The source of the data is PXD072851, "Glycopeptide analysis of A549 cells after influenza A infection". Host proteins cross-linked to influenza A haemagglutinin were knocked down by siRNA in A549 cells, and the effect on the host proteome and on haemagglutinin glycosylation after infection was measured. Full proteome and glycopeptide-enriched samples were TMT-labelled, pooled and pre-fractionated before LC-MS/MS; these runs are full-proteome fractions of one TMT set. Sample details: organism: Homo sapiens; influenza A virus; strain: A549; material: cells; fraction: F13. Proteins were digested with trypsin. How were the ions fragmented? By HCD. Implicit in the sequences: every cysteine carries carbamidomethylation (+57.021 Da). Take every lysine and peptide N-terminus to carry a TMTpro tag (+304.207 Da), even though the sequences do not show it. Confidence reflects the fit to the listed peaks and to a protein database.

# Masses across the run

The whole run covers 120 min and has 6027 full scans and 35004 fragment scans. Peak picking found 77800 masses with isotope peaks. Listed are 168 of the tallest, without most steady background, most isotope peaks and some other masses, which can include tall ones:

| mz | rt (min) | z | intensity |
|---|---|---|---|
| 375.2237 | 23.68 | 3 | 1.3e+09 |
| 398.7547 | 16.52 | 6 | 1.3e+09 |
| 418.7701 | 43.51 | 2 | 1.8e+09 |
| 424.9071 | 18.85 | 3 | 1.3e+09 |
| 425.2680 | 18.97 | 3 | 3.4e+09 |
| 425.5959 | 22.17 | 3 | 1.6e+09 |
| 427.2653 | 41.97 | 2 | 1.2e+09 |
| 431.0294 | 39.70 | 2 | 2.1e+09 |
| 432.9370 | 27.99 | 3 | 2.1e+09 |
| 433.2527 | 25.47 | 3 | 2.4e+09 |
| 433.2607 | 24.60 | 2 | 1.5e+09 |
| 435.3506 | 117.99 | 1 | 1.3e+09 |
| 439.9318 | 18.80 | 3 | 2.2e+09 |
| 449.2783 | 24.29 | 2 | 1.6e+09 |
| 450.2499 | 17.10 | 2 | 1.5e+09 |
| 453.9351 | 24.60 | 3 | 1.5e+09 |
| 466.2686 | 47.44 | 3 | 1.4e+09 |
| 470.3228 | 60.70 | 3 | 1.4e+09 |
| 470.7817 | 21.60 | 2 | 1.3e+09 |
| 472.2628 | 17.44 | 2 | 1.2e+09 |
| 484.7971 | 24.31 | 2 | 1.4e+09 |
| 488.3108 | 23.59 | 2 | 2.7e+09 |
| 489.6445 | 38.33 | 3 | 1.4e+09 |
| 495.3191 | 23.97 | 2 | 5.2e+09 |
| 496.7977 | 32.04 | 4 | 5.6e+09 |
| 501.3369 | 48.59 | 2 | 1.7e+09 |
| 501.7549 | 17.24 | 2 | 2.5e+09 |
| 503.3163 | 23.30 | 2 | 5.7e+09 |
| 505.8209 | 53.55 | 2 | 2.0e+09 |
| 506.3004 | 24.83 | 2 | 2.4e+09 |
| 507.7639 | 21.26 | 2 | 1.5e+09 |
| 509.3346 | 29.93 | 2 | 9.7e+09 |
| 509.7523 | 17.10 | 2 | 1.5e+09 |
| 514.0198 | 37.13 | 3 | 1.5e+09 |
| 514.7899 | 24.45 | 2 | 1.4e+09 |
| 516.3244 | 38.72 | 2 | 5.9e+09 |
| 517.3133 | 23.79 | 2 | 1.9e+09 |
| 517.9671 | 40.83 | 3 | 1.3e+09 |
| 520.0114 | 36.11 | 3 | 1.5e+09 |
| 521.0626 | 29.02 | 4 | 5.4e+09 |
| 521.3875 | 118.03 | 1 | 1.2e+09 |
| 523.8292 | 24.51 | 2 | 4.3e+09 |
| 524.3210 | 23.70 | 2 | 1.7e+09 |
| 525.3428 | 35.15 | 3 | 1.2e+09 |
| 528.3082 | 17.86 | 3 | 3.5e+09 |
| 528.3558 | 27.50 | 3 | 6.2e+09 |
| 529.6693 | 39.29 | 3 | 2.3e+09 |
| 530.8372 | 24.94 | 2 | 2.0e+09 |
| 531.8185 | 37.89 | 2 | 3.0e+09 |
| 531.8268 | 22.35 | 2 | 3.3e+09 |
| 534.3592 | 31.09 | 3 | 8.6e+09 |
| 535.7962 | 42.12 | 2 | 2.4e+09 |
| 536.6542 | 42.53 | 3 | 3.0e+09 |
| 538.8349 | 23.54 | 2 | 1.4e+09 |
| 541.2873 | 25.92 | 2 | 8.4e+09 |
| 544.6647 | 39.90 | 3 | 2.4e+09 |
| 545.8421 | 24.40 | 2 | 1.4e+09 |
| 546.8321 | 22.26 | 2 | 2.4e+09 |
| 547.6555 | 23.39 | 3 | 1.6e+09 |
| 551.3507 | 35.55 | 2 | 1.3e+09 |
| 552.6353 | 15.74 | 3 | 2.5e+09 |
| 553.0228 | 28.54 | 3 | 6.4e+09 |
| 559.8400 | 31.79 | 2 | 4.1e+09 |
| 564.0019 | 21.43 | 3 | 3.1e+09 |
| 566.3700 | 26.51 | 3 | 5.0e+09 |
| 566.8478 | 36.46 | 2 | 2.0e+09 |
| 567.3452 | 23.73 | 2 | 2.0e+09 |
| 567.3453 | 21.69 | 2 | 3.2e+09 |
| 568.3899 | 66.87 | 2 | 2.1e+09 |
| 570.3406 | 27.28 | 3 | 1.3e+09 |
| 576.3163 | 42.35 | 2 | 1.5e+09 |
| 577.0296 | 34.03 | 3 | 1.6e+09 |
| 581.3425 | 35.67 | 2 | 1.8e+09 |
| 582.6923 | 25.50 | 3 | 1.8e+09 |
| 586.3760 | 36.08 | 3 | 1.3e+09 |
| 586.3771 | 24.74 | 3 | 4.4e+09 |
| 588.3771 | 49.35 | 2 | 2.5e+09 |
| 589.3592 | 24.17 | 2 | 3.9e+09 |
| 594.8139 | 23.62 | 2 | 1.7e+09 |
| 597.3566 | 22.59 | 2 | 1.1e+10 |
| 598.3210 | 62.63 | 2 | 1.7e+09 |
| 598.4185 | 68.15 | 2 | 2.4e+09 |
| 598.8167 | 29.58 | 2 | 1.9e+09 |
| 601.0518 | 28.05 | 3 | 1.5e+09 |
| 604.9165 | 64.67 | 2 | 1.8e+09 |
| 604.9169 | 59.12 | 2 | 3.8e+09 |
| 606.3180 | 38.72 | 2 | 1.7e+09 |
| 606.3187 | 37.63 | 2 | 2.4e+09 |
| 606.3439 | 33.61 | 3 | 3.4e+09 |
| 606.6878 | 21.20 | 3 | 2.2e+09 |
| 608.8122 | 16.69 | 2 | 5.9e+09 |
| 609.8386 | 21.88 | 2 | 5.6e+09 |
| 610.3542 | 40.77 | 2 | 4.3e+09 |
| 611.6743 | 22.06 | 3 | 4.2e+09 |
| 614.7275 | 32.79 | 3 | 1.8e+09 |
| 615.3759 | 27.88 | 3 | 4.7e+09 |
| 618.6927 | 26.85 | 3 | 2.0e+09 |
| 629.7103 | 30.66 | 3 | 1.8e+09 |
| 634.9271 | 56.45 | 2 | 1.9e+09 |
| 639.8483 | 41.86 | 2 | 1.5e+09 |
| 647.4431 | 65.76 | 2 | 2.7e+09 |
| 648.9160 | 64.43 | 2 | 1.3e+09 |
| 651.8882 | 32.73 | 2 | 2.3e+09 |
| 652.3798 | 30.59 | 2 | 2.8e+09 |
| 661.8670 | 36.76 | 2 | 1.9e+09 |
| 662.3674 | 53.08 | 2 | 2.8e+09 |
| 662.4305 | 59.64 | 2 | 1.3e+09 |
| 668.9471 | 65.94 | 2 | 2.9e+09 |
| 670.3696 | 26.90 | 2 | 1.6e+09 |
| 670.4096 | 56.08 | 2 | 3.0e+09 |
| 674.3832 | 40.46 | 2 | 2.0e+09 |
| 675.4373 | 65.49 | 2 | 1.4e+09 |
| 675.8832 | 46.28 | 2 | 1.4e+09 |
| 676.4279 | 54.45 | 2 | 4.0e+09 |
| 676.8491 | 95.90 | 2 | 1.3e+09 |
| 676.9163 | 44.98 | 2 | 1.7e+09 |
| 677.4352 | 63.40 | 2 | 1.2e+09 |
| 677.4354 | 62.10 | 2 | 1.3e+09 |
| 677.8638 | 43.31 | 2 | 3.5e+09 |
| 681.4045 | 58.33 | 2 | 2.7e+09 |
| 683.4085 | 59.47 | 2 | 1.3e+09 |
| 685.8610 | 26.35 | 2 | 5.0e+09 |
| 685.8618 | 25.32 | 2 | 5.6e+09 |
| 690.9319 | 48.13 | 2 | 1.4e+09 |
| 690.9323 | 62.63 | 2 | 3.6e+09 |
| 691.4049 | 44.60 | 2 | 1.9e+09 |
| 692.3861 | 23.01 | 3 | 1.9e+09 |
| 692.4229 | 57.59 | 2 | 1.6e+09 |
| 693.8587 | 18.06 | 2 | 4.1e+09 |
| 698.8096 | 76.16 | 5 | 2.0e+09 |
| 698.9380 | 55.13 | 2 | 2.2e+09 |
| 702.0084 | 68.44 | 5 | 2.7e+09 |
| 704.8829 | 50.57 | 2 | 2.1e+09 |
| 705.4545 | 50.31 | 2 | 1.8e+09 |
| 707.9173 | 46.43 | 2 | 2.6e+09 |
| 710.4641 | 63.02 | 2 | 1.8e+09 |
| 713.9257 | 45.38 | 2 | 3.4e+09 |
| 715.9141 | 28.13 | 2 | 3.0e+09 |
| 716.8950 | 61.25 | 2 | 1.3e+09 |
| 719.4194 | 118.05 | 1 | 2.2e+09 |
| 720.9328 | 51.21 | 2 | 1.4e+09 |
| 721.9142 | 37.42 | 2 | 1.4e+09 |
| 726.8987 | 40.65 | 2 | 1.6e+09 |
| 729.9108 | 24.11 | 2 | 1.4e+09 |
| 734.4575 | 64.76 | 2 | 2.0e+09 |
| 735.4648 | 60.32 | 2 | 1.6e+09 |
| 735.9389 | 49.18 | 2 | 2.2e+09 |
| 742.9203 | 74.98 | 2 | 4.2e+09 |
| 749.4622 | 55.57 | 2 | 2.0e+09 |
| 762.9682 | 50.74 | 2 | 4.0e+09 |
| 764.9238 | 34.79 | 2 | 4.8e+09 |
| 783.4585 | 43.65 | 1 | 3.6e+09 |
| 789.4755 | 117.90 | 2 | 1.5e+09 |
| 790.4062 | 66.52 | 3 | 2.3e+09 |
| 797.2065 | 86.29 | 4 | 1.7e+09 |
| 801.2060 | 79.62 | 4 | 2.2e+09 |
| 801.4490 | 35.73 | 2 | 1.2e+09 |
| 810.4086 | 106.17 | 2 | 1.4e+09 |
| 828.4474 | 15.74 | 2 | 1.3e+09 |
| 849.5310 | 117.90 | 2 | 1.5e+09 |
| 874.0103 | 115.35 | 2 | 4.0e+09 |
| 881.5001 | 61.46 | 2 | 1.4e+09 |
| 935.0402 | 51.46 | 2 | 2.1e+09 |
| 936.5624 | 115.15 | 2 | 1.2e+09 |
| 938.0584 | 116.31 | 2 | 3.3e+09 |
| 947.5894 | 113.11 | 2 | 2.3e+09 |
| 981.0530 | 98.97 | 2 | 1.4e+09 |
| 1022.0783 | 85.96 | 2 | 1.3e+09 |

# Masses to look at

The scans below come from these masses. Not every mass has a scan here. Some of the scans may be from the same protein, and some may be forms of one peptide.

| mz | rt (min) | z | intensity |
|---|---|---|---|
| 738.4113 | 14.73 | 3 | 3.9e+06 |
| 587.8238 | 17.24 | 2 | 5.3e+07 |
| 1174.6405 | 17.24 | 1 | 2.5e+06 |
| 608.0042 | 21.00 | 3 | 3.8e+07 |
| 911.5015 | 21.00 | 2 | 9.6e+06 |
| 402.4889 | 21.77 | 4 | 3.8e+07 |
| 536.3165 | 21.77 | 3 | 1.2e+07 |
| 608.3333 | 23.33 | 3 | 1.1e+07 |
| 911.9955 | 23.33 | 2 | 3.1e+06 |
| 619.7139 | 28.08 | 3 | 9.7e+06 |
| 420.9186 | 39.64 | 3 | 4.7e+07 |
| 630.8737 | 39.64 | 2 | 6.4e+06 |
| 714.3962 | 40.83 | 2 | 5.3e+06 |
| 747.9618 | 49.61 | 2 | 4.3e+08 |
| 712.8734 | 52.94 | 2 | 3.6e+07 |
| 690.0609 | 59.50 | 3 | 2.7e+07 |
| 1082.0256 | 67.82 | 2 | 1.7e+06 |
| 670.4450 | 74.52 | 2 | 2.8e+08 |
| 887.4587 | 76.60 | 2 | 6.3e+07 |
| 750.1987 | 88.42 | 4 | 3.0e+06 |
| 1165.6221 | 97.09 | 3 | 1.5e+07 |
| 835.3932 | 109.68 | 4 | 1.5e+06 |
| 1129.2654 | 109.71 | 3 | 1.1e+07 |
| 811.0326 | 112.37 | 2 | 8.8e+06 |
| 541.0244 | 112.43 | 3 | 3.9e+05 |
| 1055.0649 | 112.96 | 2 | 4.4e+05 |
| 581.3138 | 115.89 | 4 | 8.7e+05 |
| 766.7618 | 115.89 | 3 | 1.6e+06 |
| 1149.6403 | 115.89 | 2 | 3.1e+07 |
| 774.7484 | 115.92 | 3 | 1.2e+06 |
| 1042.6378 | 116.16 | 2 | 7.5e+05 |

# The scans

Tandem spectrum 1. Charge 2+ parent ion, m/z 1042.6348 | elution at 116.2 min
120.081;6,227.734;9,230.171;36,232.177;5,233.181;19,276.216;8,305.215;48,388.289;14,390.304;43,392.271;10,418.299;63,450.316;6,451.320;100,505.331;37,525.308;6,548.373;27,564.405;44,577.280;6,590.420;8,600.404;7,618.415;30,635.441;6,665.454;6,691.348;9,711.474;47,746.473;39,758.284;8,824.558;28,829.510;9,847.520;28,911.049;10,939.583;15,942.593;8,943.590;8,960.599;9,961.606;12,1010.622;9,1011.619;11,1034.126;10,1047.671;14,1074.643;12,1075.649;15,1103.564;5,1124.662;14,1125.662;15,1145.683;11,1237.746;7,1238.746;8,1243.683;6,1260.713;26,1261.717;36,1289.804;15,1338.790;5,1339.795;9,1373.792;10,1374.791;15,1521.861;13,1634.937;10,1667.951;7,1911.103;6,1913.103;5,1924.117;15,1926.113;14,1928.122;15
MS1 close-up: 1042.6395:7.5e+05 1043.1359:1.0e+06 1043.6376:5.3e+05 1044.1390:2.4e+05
Candidates:
1. LSLQTLNADIFLK - 99%
Identified fragments:
120.081 imm. F
305.215 whole tag
390.304 a1
418.299 b1
451.320 y1
505.331 b2
564.405 y2
590.420 a3
600.404 b3-H2O
618.415 b3
711.474 y3
746.473 b4
824.558 y4
829.510 b5-H2O
847.520 b5
939.583 y5
942.593 b6-H2O
943.590 b6-H2O isotope
960.599 b6
1010.622 y6
1011.619 y6 isotope
1034.126 prec-NH3++
1074.643 b7
1075.649 b7 isotope
1124.662 y7
1125.662 y7 isotope
1145.683 b8
1237.746 y8
1238.746 y8 isotope
1243.683 b9-NH3
1260.713 b9
1261.717 b9 isotope
1338.790 y9
1373.792 b10
1374.791 b10 isotope

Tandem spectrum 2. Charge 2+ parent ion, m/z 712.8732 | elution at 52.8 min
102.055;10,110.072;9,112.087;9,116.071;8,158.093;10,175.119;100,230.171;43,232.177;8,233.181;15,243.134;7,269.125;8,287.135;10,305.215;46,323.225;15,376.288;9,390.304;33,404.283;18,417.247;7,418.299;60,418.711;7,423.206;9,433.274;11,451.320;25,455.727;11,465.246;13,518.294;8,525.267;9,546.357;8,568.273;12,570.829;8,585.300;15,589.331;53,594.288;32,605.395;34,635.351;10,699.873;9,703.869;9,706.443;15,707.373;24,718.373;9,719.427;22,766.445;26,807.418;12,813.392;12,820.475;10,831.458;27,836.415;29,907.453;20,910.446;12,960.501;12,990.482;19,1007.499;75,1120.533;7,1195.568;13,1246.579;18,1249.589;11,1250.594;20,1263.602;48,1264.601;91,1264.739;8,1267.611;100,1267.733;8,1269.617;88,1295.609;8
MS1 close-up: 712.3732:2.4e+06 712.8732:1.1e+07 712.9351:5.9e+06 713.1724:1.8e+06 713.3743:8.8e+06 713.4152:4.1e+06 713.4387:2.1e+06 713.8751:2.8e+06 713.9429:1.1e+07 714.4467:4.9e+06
Candidates:
1. CEIEATLER - 99%
Identified fragments:
102.055 imm. E
112.087 imm. R-NH3
158.093 y1-NH3
175.119 y1
287.135 y2-NH3
305.215 whole tag
417.247 y3
465.246 b1
518.294 y4
589.331 y5
594.288 b2
703.869 prec-H2O++
707.373 b3
718.373 y6
831.458 y7
836.415 b4
907.453 b5
960.501 y8
990.482 b6-H2O

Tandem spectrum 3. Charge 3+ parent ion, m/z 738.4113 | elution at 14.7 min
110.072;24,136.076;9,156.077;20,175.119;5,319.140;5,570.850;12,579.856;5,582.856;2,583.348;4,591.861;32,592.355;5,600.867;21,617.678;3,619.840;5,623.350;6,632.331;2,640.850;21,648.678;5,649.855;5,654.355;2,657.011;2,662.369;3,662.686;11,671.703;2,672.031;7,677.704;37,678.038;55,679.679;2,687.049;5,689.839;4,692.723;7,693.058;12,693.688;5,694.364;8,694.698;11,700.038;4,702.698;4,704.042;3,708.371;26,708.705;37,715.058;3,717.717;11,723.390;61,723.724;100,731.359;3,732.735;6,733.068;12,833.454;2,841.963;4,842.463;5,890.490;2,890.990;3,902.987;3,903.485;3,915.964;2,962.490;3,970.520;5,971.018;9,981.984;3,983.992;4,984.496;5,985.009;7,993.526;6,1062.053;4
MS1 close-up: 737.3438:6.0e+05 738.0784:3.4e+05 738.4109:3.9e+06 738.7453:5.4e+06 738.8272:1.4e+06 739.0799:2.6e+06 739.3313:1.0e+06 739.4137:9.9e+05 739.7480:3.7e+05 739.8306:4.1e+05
Candidates: no peptide assigned

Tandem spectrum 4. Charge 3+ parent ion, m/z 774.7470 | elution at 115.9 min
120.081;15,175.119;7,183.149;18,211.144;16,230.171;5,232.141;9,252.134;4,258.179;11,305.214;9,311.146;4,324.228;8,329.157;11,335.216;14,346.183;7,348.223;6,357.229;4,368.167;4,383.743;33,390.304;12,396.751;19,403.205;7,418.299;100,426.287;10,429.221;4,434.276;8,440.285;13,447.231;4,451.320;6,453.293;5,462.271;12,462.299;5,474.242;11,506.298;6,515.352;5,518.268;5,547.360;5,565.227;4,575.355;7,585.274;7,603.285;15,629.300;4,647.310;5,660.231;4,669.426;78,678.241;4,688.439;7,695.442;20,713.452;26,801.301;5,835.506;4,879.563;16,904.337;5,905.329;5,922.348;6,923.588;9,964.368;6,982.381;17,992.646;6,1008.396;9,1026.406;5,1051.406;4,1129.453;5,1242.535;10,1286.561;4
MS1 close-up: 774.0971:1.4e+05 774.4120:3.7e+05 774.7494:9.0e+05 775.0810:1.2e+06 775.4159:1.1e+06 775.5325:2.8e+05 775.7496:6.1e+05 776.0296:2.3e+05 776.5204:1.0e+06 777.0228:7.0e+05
Candidates:
1. LPPTPLLLFPEEEATNGR and an aluminium ion in place of three protons (+23.958 Da), position not fixed by the fragments - 90%
Identified fragments:
120.081 imm. F
175.119 y1
232.141 y2
305.214 whole tag
324.228 int. PLL
329.157 y3-NH3
346.183 y3
390.304 a1
418.299 b1
429.221 y4-H2O
447.231 y4
506.298 int. PPTPL
515.352 b2
518.268 y5
629.300 y6-H2O
647.310 y6
695.442 b4-H2O
713.452 b4
923.588 b6
1008.396 y9-H2O
1026.406 y9
1286.561 y11

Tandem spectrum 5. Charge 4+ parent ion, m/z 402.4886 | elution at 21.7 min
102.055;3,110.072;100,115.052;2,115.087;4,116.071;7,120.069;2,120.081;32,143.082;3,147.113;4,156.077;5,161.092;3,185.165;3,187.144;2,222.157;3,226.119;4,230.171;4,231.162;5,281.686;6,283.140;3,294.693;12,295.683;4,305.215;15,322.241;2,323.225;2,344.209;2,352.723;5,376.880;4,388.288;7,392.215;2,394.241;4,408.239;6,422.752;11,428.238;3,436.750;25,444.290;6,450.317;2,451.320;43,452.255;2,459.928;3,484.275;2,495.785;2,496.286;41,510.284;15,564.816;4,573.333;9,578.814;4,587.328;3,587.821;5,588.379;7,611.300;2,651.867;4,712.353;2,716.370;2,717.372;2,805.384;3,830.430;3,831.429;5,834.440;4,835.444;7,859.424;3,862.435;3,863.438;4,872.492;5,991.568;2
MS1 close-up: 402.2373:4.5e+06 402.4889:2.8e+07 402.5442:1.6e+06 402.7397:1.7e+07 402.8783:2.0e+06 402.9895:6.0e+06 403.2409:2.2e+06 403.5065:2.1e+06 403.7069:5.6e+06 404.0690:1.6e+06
Candidates:
1. REPQGFHK - 99%
Identified fragments:
102.055 imm. E
110.072 imm. H
120.081 imm. F
226.119 int. PQ
231.162 b1++
283.140 int. PQG
294.693 y2++
295.683 b2++
305.215 whole tag
344.209 b3++
408.239 b4++
428.238 b5-NH3++
436.750 b5++
451.320 y1
452.255 y5-NH3++
510.284 b6++
573.333 b2-NH3
578.814 b7++
588.379 y2
872.492 b5

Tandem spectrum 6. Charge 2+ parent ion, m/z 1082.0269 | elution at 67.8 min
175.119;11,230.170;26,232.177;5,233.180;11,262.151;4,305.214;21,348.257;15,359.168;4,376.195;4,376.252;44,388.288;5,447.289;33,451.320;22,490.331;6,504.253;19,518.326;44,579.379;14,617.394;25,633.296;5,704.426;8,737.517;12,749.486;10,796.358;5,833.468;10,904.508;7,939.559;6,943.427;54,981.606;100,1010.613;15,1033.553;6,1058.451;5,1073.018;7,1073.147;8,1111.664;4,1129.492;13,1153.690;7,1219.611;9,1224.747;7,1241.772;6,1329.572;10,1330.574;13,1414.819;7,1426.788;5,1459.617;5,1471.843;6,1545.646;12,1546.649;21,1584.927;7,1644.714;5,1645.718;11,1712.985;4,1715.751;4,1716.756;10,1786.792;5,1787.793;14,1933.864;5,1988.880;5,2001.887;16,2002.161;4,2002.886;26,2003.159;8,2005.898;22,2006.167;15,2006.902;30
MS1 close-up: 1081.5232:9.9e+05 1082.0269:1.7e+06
Candidates:
1. AAAVSEAEADFYEQNSR selected as M+1 - 99%
Identified fragments:
175.119 y1
262.151 y2
305.214 whole tag
348.257 a1
359.168 y3-NH3
376.195 y3
376.252 b1
447.289 b2
490.331 a3
504.253 y4
518.326 b3
617.394 b4
633.296 y5
704.426 b5
796.358 y6
833.468 b6
904.508 b7
943.427 y7
1033.553 b8
1058.451 y8
1129.492 y9
1219.611 b10
1329.572 y11
1330.574 y11 isotope
1545.646 y13
1546.649 y13 isotope
1644.714 y14
1645.718 y14 isotope
1715.751 y15
1716.756 y15 isotope
1786.792 y16
1787.793 y16 isotope

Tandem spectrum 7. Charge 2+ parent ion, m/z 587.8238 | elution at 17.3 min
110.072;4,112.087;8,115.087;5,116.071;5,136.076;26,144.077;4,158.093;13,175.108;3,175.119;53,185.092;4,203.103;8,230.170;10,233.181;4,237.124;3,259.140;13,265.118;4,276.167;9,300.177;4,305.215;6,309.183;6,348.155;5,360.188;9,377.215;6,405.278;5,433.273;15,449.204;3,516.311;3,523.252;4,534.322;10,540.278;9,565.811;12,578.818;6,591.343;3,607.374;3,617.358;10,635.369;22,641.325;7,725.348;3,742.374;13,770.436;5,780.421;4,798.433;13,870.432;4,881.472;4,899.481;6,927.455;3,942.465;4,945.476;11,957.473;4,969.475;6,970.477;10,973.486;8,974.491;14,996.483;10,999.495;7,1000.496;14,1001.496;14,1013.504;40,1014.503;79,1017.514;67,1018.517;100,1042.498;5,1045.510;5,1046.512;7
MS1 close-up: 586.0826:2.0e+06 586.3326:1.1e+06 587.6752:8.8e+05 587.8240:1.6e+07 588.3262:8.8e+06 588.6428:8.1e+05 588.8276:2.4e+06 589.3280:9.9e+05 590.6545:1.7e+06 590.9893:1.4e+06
Candidates:
1. QTTYTTR - 99%
Identified fragments:
112.087 imm. R-NH3
136.076 imm. Y
158.093 y1-NH3
175.119 y1
259.140 y2-NH3
276.167 y2
305.215 whole tag
360.188 y3-NH3
377.215 y3
405.278 a1
433.273 b1
516.311 b2-H2O
523.252 y4-NH3
534.322 b2
540.278 y4
578.818 prec-H2O++
607.374 a3
617.358 b3-H2O
635.369 b3
641.325 y5
725.348 y6-NH3
742.374 y6
770.436 a4
780.421 b4-H2O
798.433 b4
881.472 b5-H2O
899.481 b5

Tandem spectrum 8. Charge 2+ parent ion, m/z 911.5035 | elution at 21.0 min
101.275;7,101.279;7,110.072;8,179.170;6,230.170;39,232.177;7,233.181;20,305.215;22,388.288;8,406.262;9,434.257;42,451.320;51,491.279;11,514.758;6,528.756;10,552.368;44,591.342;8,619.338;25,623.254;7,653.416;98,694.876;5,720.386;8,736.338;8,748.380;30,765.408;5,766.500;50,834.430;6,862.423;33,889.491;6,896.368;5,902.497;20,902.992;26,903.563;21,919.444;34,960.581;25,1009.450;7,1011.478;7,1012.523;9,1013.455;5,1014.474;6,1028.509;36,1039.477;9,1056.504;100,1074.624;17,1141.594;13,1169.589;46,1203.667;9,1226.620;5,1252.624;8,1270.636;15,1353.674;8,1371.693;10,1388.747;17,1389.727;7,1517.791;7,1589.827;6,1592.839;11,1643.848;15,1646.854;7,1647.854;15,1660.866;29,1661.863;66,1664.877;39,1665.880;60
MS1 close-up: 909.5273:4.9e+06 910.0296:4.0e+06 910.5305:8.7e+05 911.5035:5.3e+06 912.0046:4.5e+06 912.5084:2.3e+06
Candidates:
1. EGQENGHITTK - 99%
Identified fragments:
110.072 imm. H
305.215 whole tag
406.262 a1
434.257 b1
451.320 y1
491.279 b2
528.756 b7++
552.368 y2
591.342 a3
619.338 b3
653.416 y3
694.876 y10++
720.386 a4
748.380 b4
766.500 y4
834.430 a5
862.423 b5
902.497 prec-H2O++
902.992 prec-NH3++
903.563 y5
919.444 b6
960.581 y6
1028.509 a7
1039.477 b7-NH3
1056.504 b7
1074.624 y7
1141.594 a8
1169.589 b8
1203.667 y8
1252.624 b9-H2O
1270.636 b9
1353.674 b10-H2O
1371.693 b10
1388.747 y10

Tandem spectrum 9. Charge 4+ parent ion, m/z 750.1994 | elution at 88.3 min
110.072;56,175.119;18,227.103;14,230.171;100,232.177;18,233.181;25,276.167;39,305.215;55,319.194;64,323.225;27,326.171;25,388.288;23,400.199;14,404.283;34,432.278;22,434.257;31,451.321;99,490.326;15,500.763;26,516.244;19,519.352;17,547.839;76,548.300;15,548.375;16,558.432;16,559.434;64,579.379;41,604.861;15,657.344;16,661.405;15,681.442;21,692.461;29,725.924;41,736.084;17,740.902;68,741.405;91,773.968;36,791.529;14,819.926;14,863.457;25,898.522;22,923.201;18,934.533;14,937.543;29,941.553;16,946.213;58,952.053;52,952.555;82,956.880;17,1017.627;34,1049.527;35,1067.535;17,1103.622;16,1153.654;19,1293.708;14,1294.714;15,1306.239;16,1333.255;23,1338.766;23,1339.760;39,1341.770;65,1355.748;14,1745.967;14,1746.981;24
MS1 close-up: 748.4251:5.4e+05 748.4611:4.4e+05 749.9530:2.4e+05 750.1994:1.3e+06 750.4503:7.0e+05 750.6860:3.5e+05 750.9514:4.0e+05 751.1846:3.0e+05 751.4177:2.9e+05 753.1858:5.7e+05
Candidates:
1. EKLDGGIEPYRLPEVIQK selected as M+1 - 99%
Identified fragments:
305.215 whole tag
326.171 int. PEV
434.257 b1
451.321 y1
490.326 b3++
547.839 b4++
579.379 y2
604.861 b6++
661.405 b7++
692.461 y3
725.924 b8++
736.084 b14+++
773.968 y10++
791.529 y4
952.053 y14++
952.555 y14++ isotope
1017.627 y6
1103.622 b14++

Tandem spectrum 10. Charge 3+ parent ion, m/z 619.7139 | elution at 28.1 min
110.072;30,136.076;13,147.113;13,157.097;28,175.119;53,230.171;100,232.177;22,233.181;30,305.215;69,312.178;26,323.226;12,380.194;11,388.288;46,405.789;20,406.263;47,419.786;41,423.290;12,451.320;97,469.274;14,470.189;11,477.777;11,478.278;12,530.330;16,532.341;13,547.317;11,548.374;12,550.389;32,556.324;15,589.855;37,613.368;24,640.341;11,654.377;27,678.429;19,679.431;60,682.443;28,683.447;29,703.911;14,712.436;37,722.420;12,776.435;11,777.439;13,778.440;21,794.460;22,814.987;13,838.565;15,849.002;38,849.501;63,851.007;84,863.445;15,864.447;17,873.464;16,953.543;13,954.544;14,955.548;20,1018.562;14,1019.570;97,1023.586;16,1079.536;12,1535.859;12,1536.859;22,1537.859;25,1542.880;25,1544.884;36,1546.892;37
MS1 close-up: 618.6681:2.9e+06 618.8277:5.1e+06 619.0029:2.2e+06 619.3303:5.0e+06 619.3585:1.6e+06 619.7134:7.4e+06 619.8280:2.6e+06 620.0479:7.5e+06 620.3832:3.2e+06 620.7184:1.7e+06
Candidates:
1. TKPQDEVK - 99%
Identified fragments:
305.215 whole tag
406.263 b1
419.786 b2++
451.320 y1
470.189 int. PQDE
532.341 b4++
550.389 y2
589.855 b5++
654.377 b6++
679.431 y3
703.911 b7++
777.439 y4-NH3
794.460 y4
838.565 b2
1019.570 y6

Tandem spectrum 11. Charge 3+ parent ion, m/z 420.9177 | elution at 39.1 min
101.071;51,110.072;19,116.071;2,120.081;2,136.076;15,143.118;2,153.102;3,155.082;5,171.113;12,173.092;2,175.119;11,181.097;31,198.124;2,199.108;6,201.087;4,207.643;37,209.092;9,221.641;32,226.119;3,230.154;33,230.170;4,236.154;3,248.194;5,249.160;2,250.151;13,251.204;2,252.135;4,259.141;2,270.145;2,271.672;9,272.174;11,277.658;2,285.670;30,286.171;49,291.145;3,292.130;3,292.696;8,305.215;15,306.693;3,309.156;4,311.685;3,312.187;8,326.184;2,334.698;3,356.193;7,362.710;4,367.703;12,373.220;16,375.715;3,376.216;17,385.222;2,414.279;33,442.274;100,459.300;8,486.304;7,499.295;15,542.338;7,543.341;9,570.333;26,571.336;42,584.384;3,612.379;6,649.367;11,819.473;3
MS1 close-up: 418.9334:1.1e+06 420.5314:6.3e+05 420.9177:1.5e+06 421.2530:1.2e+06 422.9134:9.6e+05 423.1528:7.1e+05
Candidates:
1. HGLYLPTR - 99%
Identified fragments:
110.072 imm. H
136.076 imm. Y
175.119 y1
221.641 b1++
250.151 b2++
259.141 y2-NH3
305.215 whole tag
306.693 b3++
356.193 y3-NH3
373.220 y3
414.279 a1
442.274 b1
486.304 y4
499.295 b2
584.384 a3
612.379 b3
649.367 y5
819.473 y7

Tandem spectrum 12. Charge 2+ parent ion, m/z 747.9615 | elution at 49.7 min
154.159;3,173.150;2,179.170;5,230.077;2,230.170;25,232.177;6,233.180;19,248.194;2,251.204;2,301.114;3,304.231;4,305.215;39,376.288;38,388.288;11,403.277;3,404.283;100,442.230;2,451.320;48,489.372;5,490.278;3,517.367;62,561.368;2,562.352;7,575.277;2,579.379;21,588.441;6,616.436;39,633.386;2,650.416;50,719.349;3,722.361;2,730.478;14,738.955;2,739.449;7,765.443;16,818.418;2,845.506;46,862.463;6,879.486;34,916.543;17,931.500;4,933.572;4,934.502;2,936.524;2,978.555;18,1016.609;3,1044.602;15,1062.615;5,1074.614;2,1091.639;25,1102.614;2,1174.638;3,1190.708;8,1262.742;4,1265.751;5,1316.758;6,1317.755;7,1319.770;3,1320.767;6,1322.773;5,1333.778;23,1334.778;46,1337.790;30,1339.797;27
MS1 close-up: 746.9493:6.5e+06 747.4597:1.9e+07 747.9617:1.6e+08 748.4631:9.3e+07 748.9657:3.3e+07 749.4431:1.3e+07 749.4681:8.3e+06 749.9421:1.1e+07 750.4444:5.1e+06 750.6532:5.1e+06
Candidates:
1. VLVNDAQK - 99%
Identified fragments:
230.077 int. ND
301.114 int. NDA
305.215 whole tag
376.288 a1
404.283 b1
442.230 int. LVND
451.320 y1
489.372 a2
517.367 b2
561.368 y2-H2O
562.352 y2-NH3
579.379 y2
588.441 a3
616.436 b3
633.386 y3-NH3
650.416 y3
730.478 b4
738.955 prec-H2O++
739.449 prec-NH3++
765.443 y4
845.506 b5
862.463 y5-NH3
879.486 y5
916.543 b6
978.555 y6
1016.609 a7
1044.602 b7
1074.614 y7-NH3
1091.639 y7

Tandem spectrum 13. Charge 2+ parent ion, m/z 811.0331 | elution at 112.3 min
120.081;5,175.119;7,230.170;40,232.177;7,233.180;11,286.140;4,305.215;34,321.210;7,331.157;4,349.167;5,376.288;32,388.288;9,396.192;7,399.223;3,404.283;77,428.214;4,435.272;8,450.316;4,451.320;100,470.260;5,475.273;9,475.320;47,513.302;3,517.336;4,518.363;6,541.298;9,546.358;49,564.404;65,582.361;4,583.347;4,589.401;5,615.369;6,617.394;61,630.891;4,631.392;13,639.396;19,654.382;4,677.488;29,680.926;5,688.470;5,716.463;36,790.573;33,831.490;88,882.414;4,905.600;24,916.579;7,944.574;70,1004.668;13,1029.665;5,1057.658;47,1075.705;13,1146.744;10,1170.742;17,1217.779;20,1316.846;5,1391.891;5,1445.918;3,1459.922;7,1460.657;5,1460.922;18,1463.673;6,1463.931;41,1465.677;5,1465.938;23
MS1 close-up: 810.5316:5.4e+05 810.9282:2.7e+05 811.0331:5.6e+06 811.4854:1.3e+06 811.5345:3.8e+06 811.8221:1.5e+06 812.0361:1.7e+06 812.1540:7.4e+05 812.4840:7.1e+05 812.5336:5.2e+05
Candidates:
1. VAAAVDLIIK - 99%
Identified fragments:
286.140 int. AVD
305.215 whole tag
376.288 a1
399.223 int. AVDL
404.283 b1
451.320 y1
475.320 b2
518.363 a3
546.358 b3
564.404 y2
589.401 a4
617.394 b4
677.488 y3
688.470 a5
716.463 b5
790.573 y4
831.490 b6
905.600 y5
916.579 a7
944.574 b7
1004.668 y6
1029.665 a8
1057.658 b8
1075.705 y7
1146.744 y8
1170.742 b9
1217.779 y9

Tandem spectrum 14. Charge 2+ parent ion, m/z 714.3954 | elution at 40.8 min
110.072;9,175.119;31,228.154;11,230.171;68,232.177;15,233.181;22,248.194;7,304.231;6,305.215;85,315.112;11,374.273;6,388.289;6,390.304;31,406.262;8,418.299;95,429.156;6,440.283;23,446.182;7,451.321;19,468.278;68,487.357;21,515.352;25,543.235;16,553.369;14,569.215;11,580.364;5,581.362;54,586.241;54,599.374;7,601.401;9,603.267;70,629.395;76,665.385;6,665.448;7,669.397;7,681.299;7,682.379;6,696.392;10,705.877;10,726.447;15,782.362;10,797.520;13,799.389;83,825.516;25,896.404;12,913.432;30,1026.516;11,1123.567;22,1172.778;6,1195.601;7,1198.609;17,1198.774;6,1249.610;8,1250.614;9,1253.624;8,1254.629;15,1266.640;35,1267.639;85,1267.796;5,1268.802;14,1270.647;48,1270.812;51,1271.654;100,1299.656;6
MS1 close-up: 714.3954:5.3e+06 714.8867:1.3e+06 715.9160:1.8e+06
Candidates:
1. PLNPVPGCNR - 99%
Identified fragments:
175.119 y1
305.215 whole tag
315.112 int. PGC
374.273 a1
429.156 int. PGCN
487.357 a2
515.352 b2
586.241 y5-NH3
601.401 a3
603.267 y5
629.395 b3
705.877 prec-NH3++
726.447 b4
782.362 y7-NH3
797.520 a5
799.389 y7
825.516 b5
896.404 y8-NH3
913.432 y8
1026.516 y9

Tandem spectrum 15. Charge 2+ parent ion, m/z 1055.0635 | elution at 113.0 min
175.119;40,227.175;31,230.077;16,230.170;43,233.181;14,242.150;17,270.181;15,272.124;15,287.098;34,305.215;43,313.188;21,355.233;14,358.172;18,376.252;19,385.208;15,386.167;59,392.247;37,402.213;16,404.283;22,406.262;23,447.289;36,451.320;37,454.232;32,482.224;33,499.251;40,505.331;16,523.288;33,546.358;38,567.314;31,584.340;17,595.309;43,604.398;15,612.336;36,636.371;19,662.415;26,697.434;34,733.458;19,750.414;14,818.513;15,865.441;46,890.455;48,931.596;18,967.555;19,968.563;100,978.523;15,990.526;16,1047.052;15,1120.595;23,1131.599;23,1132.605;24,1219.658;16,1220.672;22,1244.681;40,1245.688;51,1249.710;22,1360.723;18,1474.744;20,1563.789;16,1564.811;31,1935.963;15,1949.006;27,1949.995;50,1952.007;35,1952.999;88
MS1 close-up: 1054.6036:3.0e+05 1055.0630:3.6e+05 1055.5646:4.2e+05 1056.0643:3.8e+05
Candidates:
1. SMLNDIAAVPATAMPFR - 99%
Identified fragments:
175.119 y1
242.150 int. AAV
305.215 whole tag
355.233 int. IAAV
392.247 b1
402.213 y3-NH3
523.288 b2
636.371 b3
750.414 b4
865.441 b5
890.455 y8
978.523 b6
1120.595 b8
1131.599 y11
1132.605 y11 isotope
1219.658 b9
1220.672 b9 isotope
1244.681 y12
1245.688 y12 isotope

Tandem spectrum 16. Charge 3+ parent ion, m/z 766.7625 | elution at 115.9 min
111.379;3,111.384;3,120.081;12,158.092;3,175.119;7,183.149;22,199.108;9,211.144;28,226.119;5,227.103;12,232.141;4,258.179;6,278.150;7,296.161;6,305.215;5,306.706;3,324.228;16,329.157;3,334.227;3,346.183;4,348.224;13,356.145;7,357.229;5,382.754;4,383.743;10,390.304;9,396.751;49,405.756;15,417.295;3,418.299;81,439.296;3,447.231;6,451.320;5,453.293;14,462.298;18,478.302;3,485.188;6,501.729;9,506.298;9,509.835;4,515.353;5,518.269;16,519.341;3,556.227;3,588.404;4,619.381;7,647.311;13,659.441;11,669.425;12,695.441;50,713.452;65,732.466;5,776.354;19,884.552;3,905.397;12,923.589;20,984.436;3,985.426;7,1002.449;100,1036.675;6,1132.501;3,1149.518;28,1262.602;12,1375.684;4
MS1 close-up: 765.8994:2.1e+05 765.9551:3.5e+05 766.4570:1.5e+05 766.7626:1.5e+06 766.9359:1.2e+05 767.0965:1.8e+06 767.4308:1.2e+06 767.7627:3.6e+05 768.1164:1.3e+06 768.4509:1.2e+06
Relative to scan 4, this peptide measures about 23.95 Da lighter. The peaks in common include that scan's b4, b6, y1, y2, y3, y4, y5 and y6. Shifted by that mass: that scan's y9 to 1002.449, y11 to 1262.602.
Candidates:
1. LPPTPLLLFPEEEATNGR - 99%
Identified fragments:
120.081 imm. F
158.092 y1-NH3
175.119 y1
183.149 int. PL-CO
199.108 int. PT
211.144 int. PL
227.103 int. PE
232.141 y2
278.150 int. PPT-H2O
296.161 int. PPT
305.215 whole tag
324.228 int. PLL
329.157 y3-NH3
346.183 y3
356.145 int. PEE
390.304 a1
418.299 b1
447.231 y4
485.188 int. PEEE
501.729 y9++
506.298 int. PPTPL
515.353 b2
518.269 y5
556.227 int. PEEEA
619.381 int. PPTPLL
647.311 y6
695.441 b4-H2O
713.452 b4
776.354 y7
905.397 y8
923.589 b6
984.436 y9-H2O
985.426 y9-NH3
1002.449 y9
1036.675 b7
1132.501 y10-NH3
1149.518 y10
1262.602 y11
1375.684 y12

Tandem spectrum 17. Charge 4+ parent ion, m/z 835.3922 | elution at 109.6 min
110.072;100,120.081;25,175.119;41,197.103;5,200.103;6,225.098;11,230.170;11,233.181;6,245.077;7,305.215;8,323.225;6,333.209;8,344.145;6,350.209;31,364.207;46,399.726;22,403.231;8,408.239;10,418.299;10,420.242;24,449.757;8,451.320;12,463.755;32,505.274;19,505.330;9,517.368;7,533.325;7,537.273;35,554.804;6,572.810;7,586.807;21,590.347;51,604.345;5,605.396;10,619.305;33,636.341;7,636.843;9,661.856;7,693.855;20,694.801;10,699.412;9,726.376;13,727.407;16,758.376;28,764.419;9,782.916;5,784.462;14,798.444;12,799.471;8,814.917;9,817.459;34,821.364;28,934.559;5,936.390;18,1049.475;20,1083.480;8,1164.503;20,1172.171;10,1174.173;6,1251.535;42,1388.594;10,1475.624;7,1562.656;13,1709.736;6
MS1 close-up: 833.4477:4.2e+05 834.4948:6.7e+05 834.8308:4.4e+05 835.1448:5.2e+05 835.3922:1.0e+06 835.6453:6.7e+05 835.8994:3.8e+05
Candidates:
1. DLGHAQM(ox)VVDELFSSHSDLDSDSELDR selected as M+1 - 99%
Identified fragments:
110.072 imm. H
120.081 imm. F
175.119 y1
197.103 int. SH-CO
200.103 int. AQ
225.098 int. SH
245.077 int. DE
305.215 whole tag
344.145 int. VDE
364.207 b4++
399.726 b5++
403.231 y3
420.242 b1
463.755 b6++
505.330 a2
533.325 b2
537.273 b7++
586.807 b8++
590.347 b3
619.305 y5
636.341 b9++
636.843 b9++ isotope
693.855 b10++
694.801 y12++
699.412 a4
727.407 b4
758.376 b11++
798.444 b5
814.917 b12++
821.364 y7
936.390 y8
1049.475 y9
1083.480 y19++
1164.503 y10
1251.535 y11
1388.594 y12
1475.624 y13
1562.656 y14
1709.736 y15

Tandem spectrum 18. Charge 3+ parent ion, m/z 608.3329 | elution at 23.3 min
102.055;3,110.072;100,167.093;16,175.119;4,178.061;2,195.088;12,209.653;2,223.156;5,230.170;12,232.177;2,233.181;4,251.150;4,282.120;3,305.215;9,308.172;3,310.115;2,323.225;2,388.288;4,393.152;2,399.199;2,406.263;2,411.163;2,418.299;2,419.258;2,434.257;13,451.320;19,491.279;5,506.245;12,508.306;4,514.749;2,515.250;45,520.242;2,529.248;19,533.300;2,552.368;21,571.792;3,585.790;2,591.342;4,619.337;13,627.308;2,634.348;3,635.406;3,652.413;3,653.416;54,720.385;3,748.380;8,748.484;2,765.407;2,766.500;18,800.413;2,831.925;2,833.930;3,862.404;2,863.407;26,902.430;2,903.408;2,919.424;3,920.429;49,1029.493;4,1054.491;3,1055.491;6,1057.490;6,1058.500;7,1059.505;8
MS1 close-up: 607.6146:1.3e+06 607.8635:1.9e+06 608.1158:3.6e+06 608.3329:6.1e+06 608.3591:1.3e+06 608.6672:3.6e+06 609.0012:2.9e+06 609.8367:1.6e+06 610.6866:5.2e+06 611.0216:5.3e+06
Relative to scan 8, this peptide measures about 0.98 Da heavier. Recurring here: scan 8's b1, b2, b3, b4, y1, y2, y3 and y4. Moved by the same mass, divided by the ion's charge: scan 8's b5 to 863.407, b6 to 920.429, b7 to 1057.490, b7++ to 529.248.
Candidates:
1. EGQEN(deam)GHITTK - 99%
Identified fragments:
102.055 imm. E
110.072 imm. H
167.093 int. GH-CO
195.088 int. GH
223.156 int. HI-CO
251.150 int. HI
305.215 whole tag
308.172 int. GHI
310.115 int. N(deam)GH
406.263 a1
434.257 b1
451.320 y1
491.279 b2
520.242 b7-H2O++
529.248 b7++
552.368 y2
585.790 b8++
591.342 a3
619.337 b3
627.308 b9-H2O++
635.406 y3-H2O
653.416 y3
720.385 a4
748.380 b4
748.484 y4-H2O
766.500 y4
863.407 b5
903.408 b6-NH3
920.429 b6
1029.493 a7
1057.490 b7
1058.500 b7 isotope
1059.505 b7 2nd isotope

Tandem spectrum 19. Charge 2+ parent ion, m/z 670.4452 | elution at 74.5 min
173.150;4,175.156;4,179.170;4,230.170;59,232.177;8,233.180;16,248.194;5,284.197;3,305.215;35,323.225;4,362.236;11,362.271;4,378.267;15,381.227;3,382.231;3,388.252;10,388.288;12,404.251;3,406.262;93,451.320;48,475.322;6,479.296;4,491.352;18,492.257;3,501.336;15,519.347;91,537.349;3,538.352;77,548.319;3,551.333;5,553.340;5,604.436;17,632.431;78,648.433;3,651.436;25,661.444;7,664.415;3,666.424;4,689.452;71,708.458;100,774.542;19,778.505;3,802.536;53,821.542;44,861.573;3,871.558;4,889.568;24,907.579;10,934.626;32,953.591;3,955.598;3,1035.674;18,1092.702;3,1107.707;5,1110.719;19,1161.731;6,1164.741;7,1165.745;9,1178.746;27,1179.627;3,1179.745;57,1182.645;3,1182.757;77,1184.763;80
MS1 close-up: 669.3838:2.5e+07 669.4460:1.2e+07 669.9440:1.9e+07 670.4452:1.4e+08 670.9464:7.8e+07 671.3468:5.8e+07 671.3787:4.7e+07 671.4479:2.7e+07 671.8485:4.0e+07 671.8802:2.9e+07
Candidates:
1. TLLGISK - 60%
2. TLLGLSK - 35%
The sequence fits with Ile and with Leu.
Identified fragments (best match):
284.197 int. LLG
305.215 whole tag
378.267 a1
406.262 b1
451.320 y1
491.352 a2
501.336 b2-H2O
519.347 b2
538.352 y2
604.436 a3
632.431 b3
651.436 y3
661.444 prec-H2O++
689.452 b4
708.458 y4
774.542 a5
802.536 b5
821.542 y5
861.573 a6
871.558 b6-H2O
889.568 b6
934.626 y6

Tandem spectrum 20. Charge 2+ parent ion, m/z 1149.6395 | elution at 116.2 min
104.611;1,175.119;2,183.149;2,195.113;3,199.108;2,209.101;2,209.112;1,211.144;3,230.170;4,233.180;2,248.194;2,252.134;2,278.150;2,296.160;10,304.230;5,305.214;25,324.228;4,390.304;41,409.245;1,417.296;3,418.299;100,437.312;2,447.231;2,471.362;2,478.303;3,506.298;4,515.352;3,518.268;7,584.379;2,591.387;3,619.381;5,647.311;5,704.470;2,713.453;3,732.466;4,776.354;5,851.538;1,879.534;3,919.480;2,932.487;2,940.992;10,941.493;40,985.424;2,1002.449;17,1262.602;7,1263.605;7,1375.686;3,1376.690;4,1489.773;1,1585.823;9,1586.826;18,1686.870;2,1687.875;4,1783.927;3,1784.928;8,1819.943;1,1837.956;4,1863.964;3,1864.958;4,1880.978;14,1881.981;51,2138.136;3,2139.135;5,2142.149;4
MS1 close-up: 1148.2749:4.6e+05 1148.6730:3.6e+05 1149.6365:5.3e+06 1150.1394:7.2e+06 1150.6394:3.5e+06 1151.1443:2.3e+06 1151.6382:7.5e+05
The same neutral mass as scan 16, in a different charge state and at about the same time. Recurring here: that scan's y1, y4, y5, y6, y7, y9, y11 and y12.
Candidates:
1. LPPTPLLLFPEEEATNGR - 99%
Identified fragments:
175.119 y1
183.149 int. PL-CO
195.113 int. PP
199.108 int. PT
211.144 int. PL
278.150 int. PPT-H2O
296.160 int. PPT
305.214 whole tag
324.228 int. PLL
390.304 a1
409.245 int. PTPL
418.299 b1
437.312 int. PLLL
447.231 y4
506.298 int. PPTPL
515.352 b2
518.268 y5
584.379 int. PLLLF
619.381 int. PPTPLL
647.311 y6
713.453 b4
776.354 y7
932.487 y17-NH3++
940.992 y17++
985.424 y9-NH3
1002.449 y9
1262.602 y11
1263.605 y11 isotope
1375.686 y12
1376.690 y12 isotope
1585.823 y14
1686.870 y15
1783.927 y16
1863.964 y17-NH3
1864.958 y17-NH3 isotope
1880.978 y17

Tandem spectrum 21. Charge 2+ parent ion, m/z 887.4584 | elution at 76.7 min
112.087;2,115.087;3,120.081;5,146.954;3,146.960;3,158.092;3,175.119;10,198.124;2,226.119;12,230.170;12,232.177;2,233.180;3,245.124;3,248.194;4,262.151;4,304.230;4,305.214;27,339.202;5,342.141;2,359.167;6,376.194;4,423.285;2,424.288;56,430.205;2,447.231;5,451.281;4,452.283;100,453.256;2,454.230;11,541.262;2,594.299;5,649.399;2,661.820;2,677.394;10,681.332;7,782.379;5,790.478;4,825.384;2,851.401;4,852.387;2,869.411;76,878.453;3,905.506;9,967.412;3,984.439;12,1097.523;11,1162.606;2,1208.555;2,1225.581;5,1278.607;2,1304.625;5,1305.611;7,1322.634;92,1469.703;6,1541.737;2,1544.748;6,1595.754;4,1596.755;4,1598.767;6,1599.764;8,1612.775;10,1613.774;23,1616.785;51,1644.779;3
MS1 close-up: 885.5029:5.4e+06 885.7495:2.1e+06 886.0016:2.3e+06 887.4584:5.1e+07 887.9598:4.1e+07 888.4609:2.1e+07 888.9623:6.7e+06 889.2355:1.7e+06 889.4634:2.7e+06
Candidates:
1. FPQLDSTSFANSR - 99%
Identified fragments:
112.087 imm. R-NH3
120.081 imm. F
158.092 y1-NH3
175.119 y1
198.124 int. PQ-CO
226.119 int. PQ
245.124 y2-NH3
262.151 y2
305.214 whole tag
339.202 int. PQL
359.167 y3-NH3
376.194 y3
424.288 a1
430.205 y4-NH3
447.231 y4
452.283 b1
454.230 int. PQLD
541.262 int. PQLDS
594.299 y5
649.399 a3
661.820 y12++
677.394 b3
681.332 y6
782.379 y7
790.478 b4
851.401 y8-H2O
852.387 y8-NH3
869.411 y8
878.453 prec-H2O++
905.506 b5
967.412 y9-NH3
984.439 y9
1097.523 y10
1162.606 b8-H2O
1208.555 y11-NH3
1225.581 y11
1304.625 y12-H2O
1305.611 y12-NH3
1322.634 y12

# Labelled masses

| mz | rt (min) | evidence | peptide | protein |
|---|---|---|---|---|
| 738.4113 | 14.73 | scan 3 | unknown | - |
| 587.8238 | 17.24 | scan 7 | QTTYTTR | IGF2R |
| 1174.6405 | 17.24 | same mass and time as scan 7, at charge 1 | QTTYTTR | IGF2R |
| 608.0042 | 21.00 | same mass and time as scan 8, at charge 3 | EGQENGHITTK | IGF2R |
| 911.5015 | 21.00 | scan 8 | EGQENGHITTK | IGF2R |
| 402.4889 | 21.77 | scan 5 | REPQGFHK | IGF2R |
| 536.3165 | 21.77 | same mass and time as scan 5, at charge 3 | REPQGFHK | IGF2R |
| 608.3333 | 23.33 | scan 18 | EGQEN(deam)GHITTK | IGF2R |
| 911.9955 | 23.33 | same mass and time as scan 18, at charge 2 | EGQEN(deam)GHITTK | IGF2R |
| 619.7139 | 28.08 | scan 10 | TKPQDEVK | MAP3K20 |
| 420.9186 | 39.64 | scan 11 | HGLYLPTR | FASN |
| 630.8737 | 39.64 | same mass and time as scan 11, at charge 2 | HGLYLPTR | FASN |
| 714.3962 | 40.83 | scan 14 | PLNPVPGCNR | IGF2R |
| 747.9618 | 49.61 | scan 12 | VLVNDAQK | TRIM28 |
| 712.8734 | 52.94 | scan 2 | CEIEATLER | MAP3K20 |
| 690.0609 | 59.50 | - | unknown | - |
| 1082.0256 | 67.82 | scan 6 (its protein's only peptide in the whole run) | AAAVSEAEADFYEQNSR selected as M+1 | NAGLU (rests on one peptide) |
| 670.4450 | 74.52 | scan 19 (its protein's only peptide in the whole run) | TLLGISK (I or L uncertain) | NUP133 (or a close relative) (rests on one peptide) |
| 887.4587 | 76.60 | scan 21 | FPQLDSTSFANSR | FASN |
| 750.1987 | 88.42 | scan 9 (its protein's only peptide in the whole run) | EKLDGGIEPYRLPEVIQK selected as M+1 | RCOR1 (rests on one peptide) |
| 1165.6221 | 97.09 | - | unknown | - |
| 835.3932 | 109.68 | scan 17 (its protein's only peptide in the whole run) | DLGHAQM(ox)VVDELFSSHSDLDSDSELDR selected as M+1 | NUP133 (rests on one peptide) |
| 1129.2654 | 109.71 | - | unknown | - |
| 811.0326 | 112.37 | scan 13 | VAAAVDLIIK | FASN |
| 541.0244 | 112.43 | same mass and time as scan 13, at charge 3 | VAAAVDLIIK | FASN |
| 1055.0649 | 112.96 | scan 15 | SMLNDIAAVPATAMPFR | FASN |
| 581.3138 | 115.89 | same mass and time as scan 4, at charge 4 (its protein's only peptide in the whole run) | LPPTPLLLFPEEEATNGR + an aluminium ion in place of three protons (+23.958 Da) (site open) | AUP1 (rests on one peptide) |
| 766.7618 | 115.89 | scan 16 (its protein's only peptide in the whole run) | LPPTPLLLFPEEEATNGR | AUP1 (rests on one peptide) |
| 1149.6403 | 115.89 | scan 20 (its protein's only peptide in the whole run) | LPPTPLLLFPEEEATNGR | AUP1 (rests on one peptide) |
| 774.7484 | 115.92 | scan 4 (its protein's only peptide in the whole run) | LPPTPLLLFPEEEATNGR with an aluminium ion in place of three protons (+23.958 Da) (unlocalised) | AUP1 (rests on one peptide) |
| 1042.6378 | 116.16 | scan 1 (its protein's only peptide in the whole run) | LSLQTLNADIFLK | TMEM131 (rests on one peptide) |

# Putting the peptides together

- Scans 2 and 10: 2 peptides of Mitogen-activated protein kinase kinase kinase 20 (MAP3K20, Q9NYL2). These scans cover residues 285-293 and 537-544 of its 800 residues.
- Scans 5, 7, 8, 14 and 18: 4 peptides of Cation-independent mannose-6-phosphate receptor (IGF2R, P11717). These scans cover residues 816-825, 882-888, 1286-1293 and 2384-2394 of its 2491 residues.
- Scans 11, 13, 15 and 21: 4 peptides of Fatty acid synthase (FASN, P49327). These scans cover residues 452-468, 1044-1051, 1712-1724 and 2397-2406 of its 2511 residues.
- Scans 17 and 19: 2 peptides of Nuclear pore complex protein Nup133 (NUP133, Q8WUM0). These scans cover residues 533-559 and 969-975 of its 1156 residues. 1 of the peptides could also come from a close relative.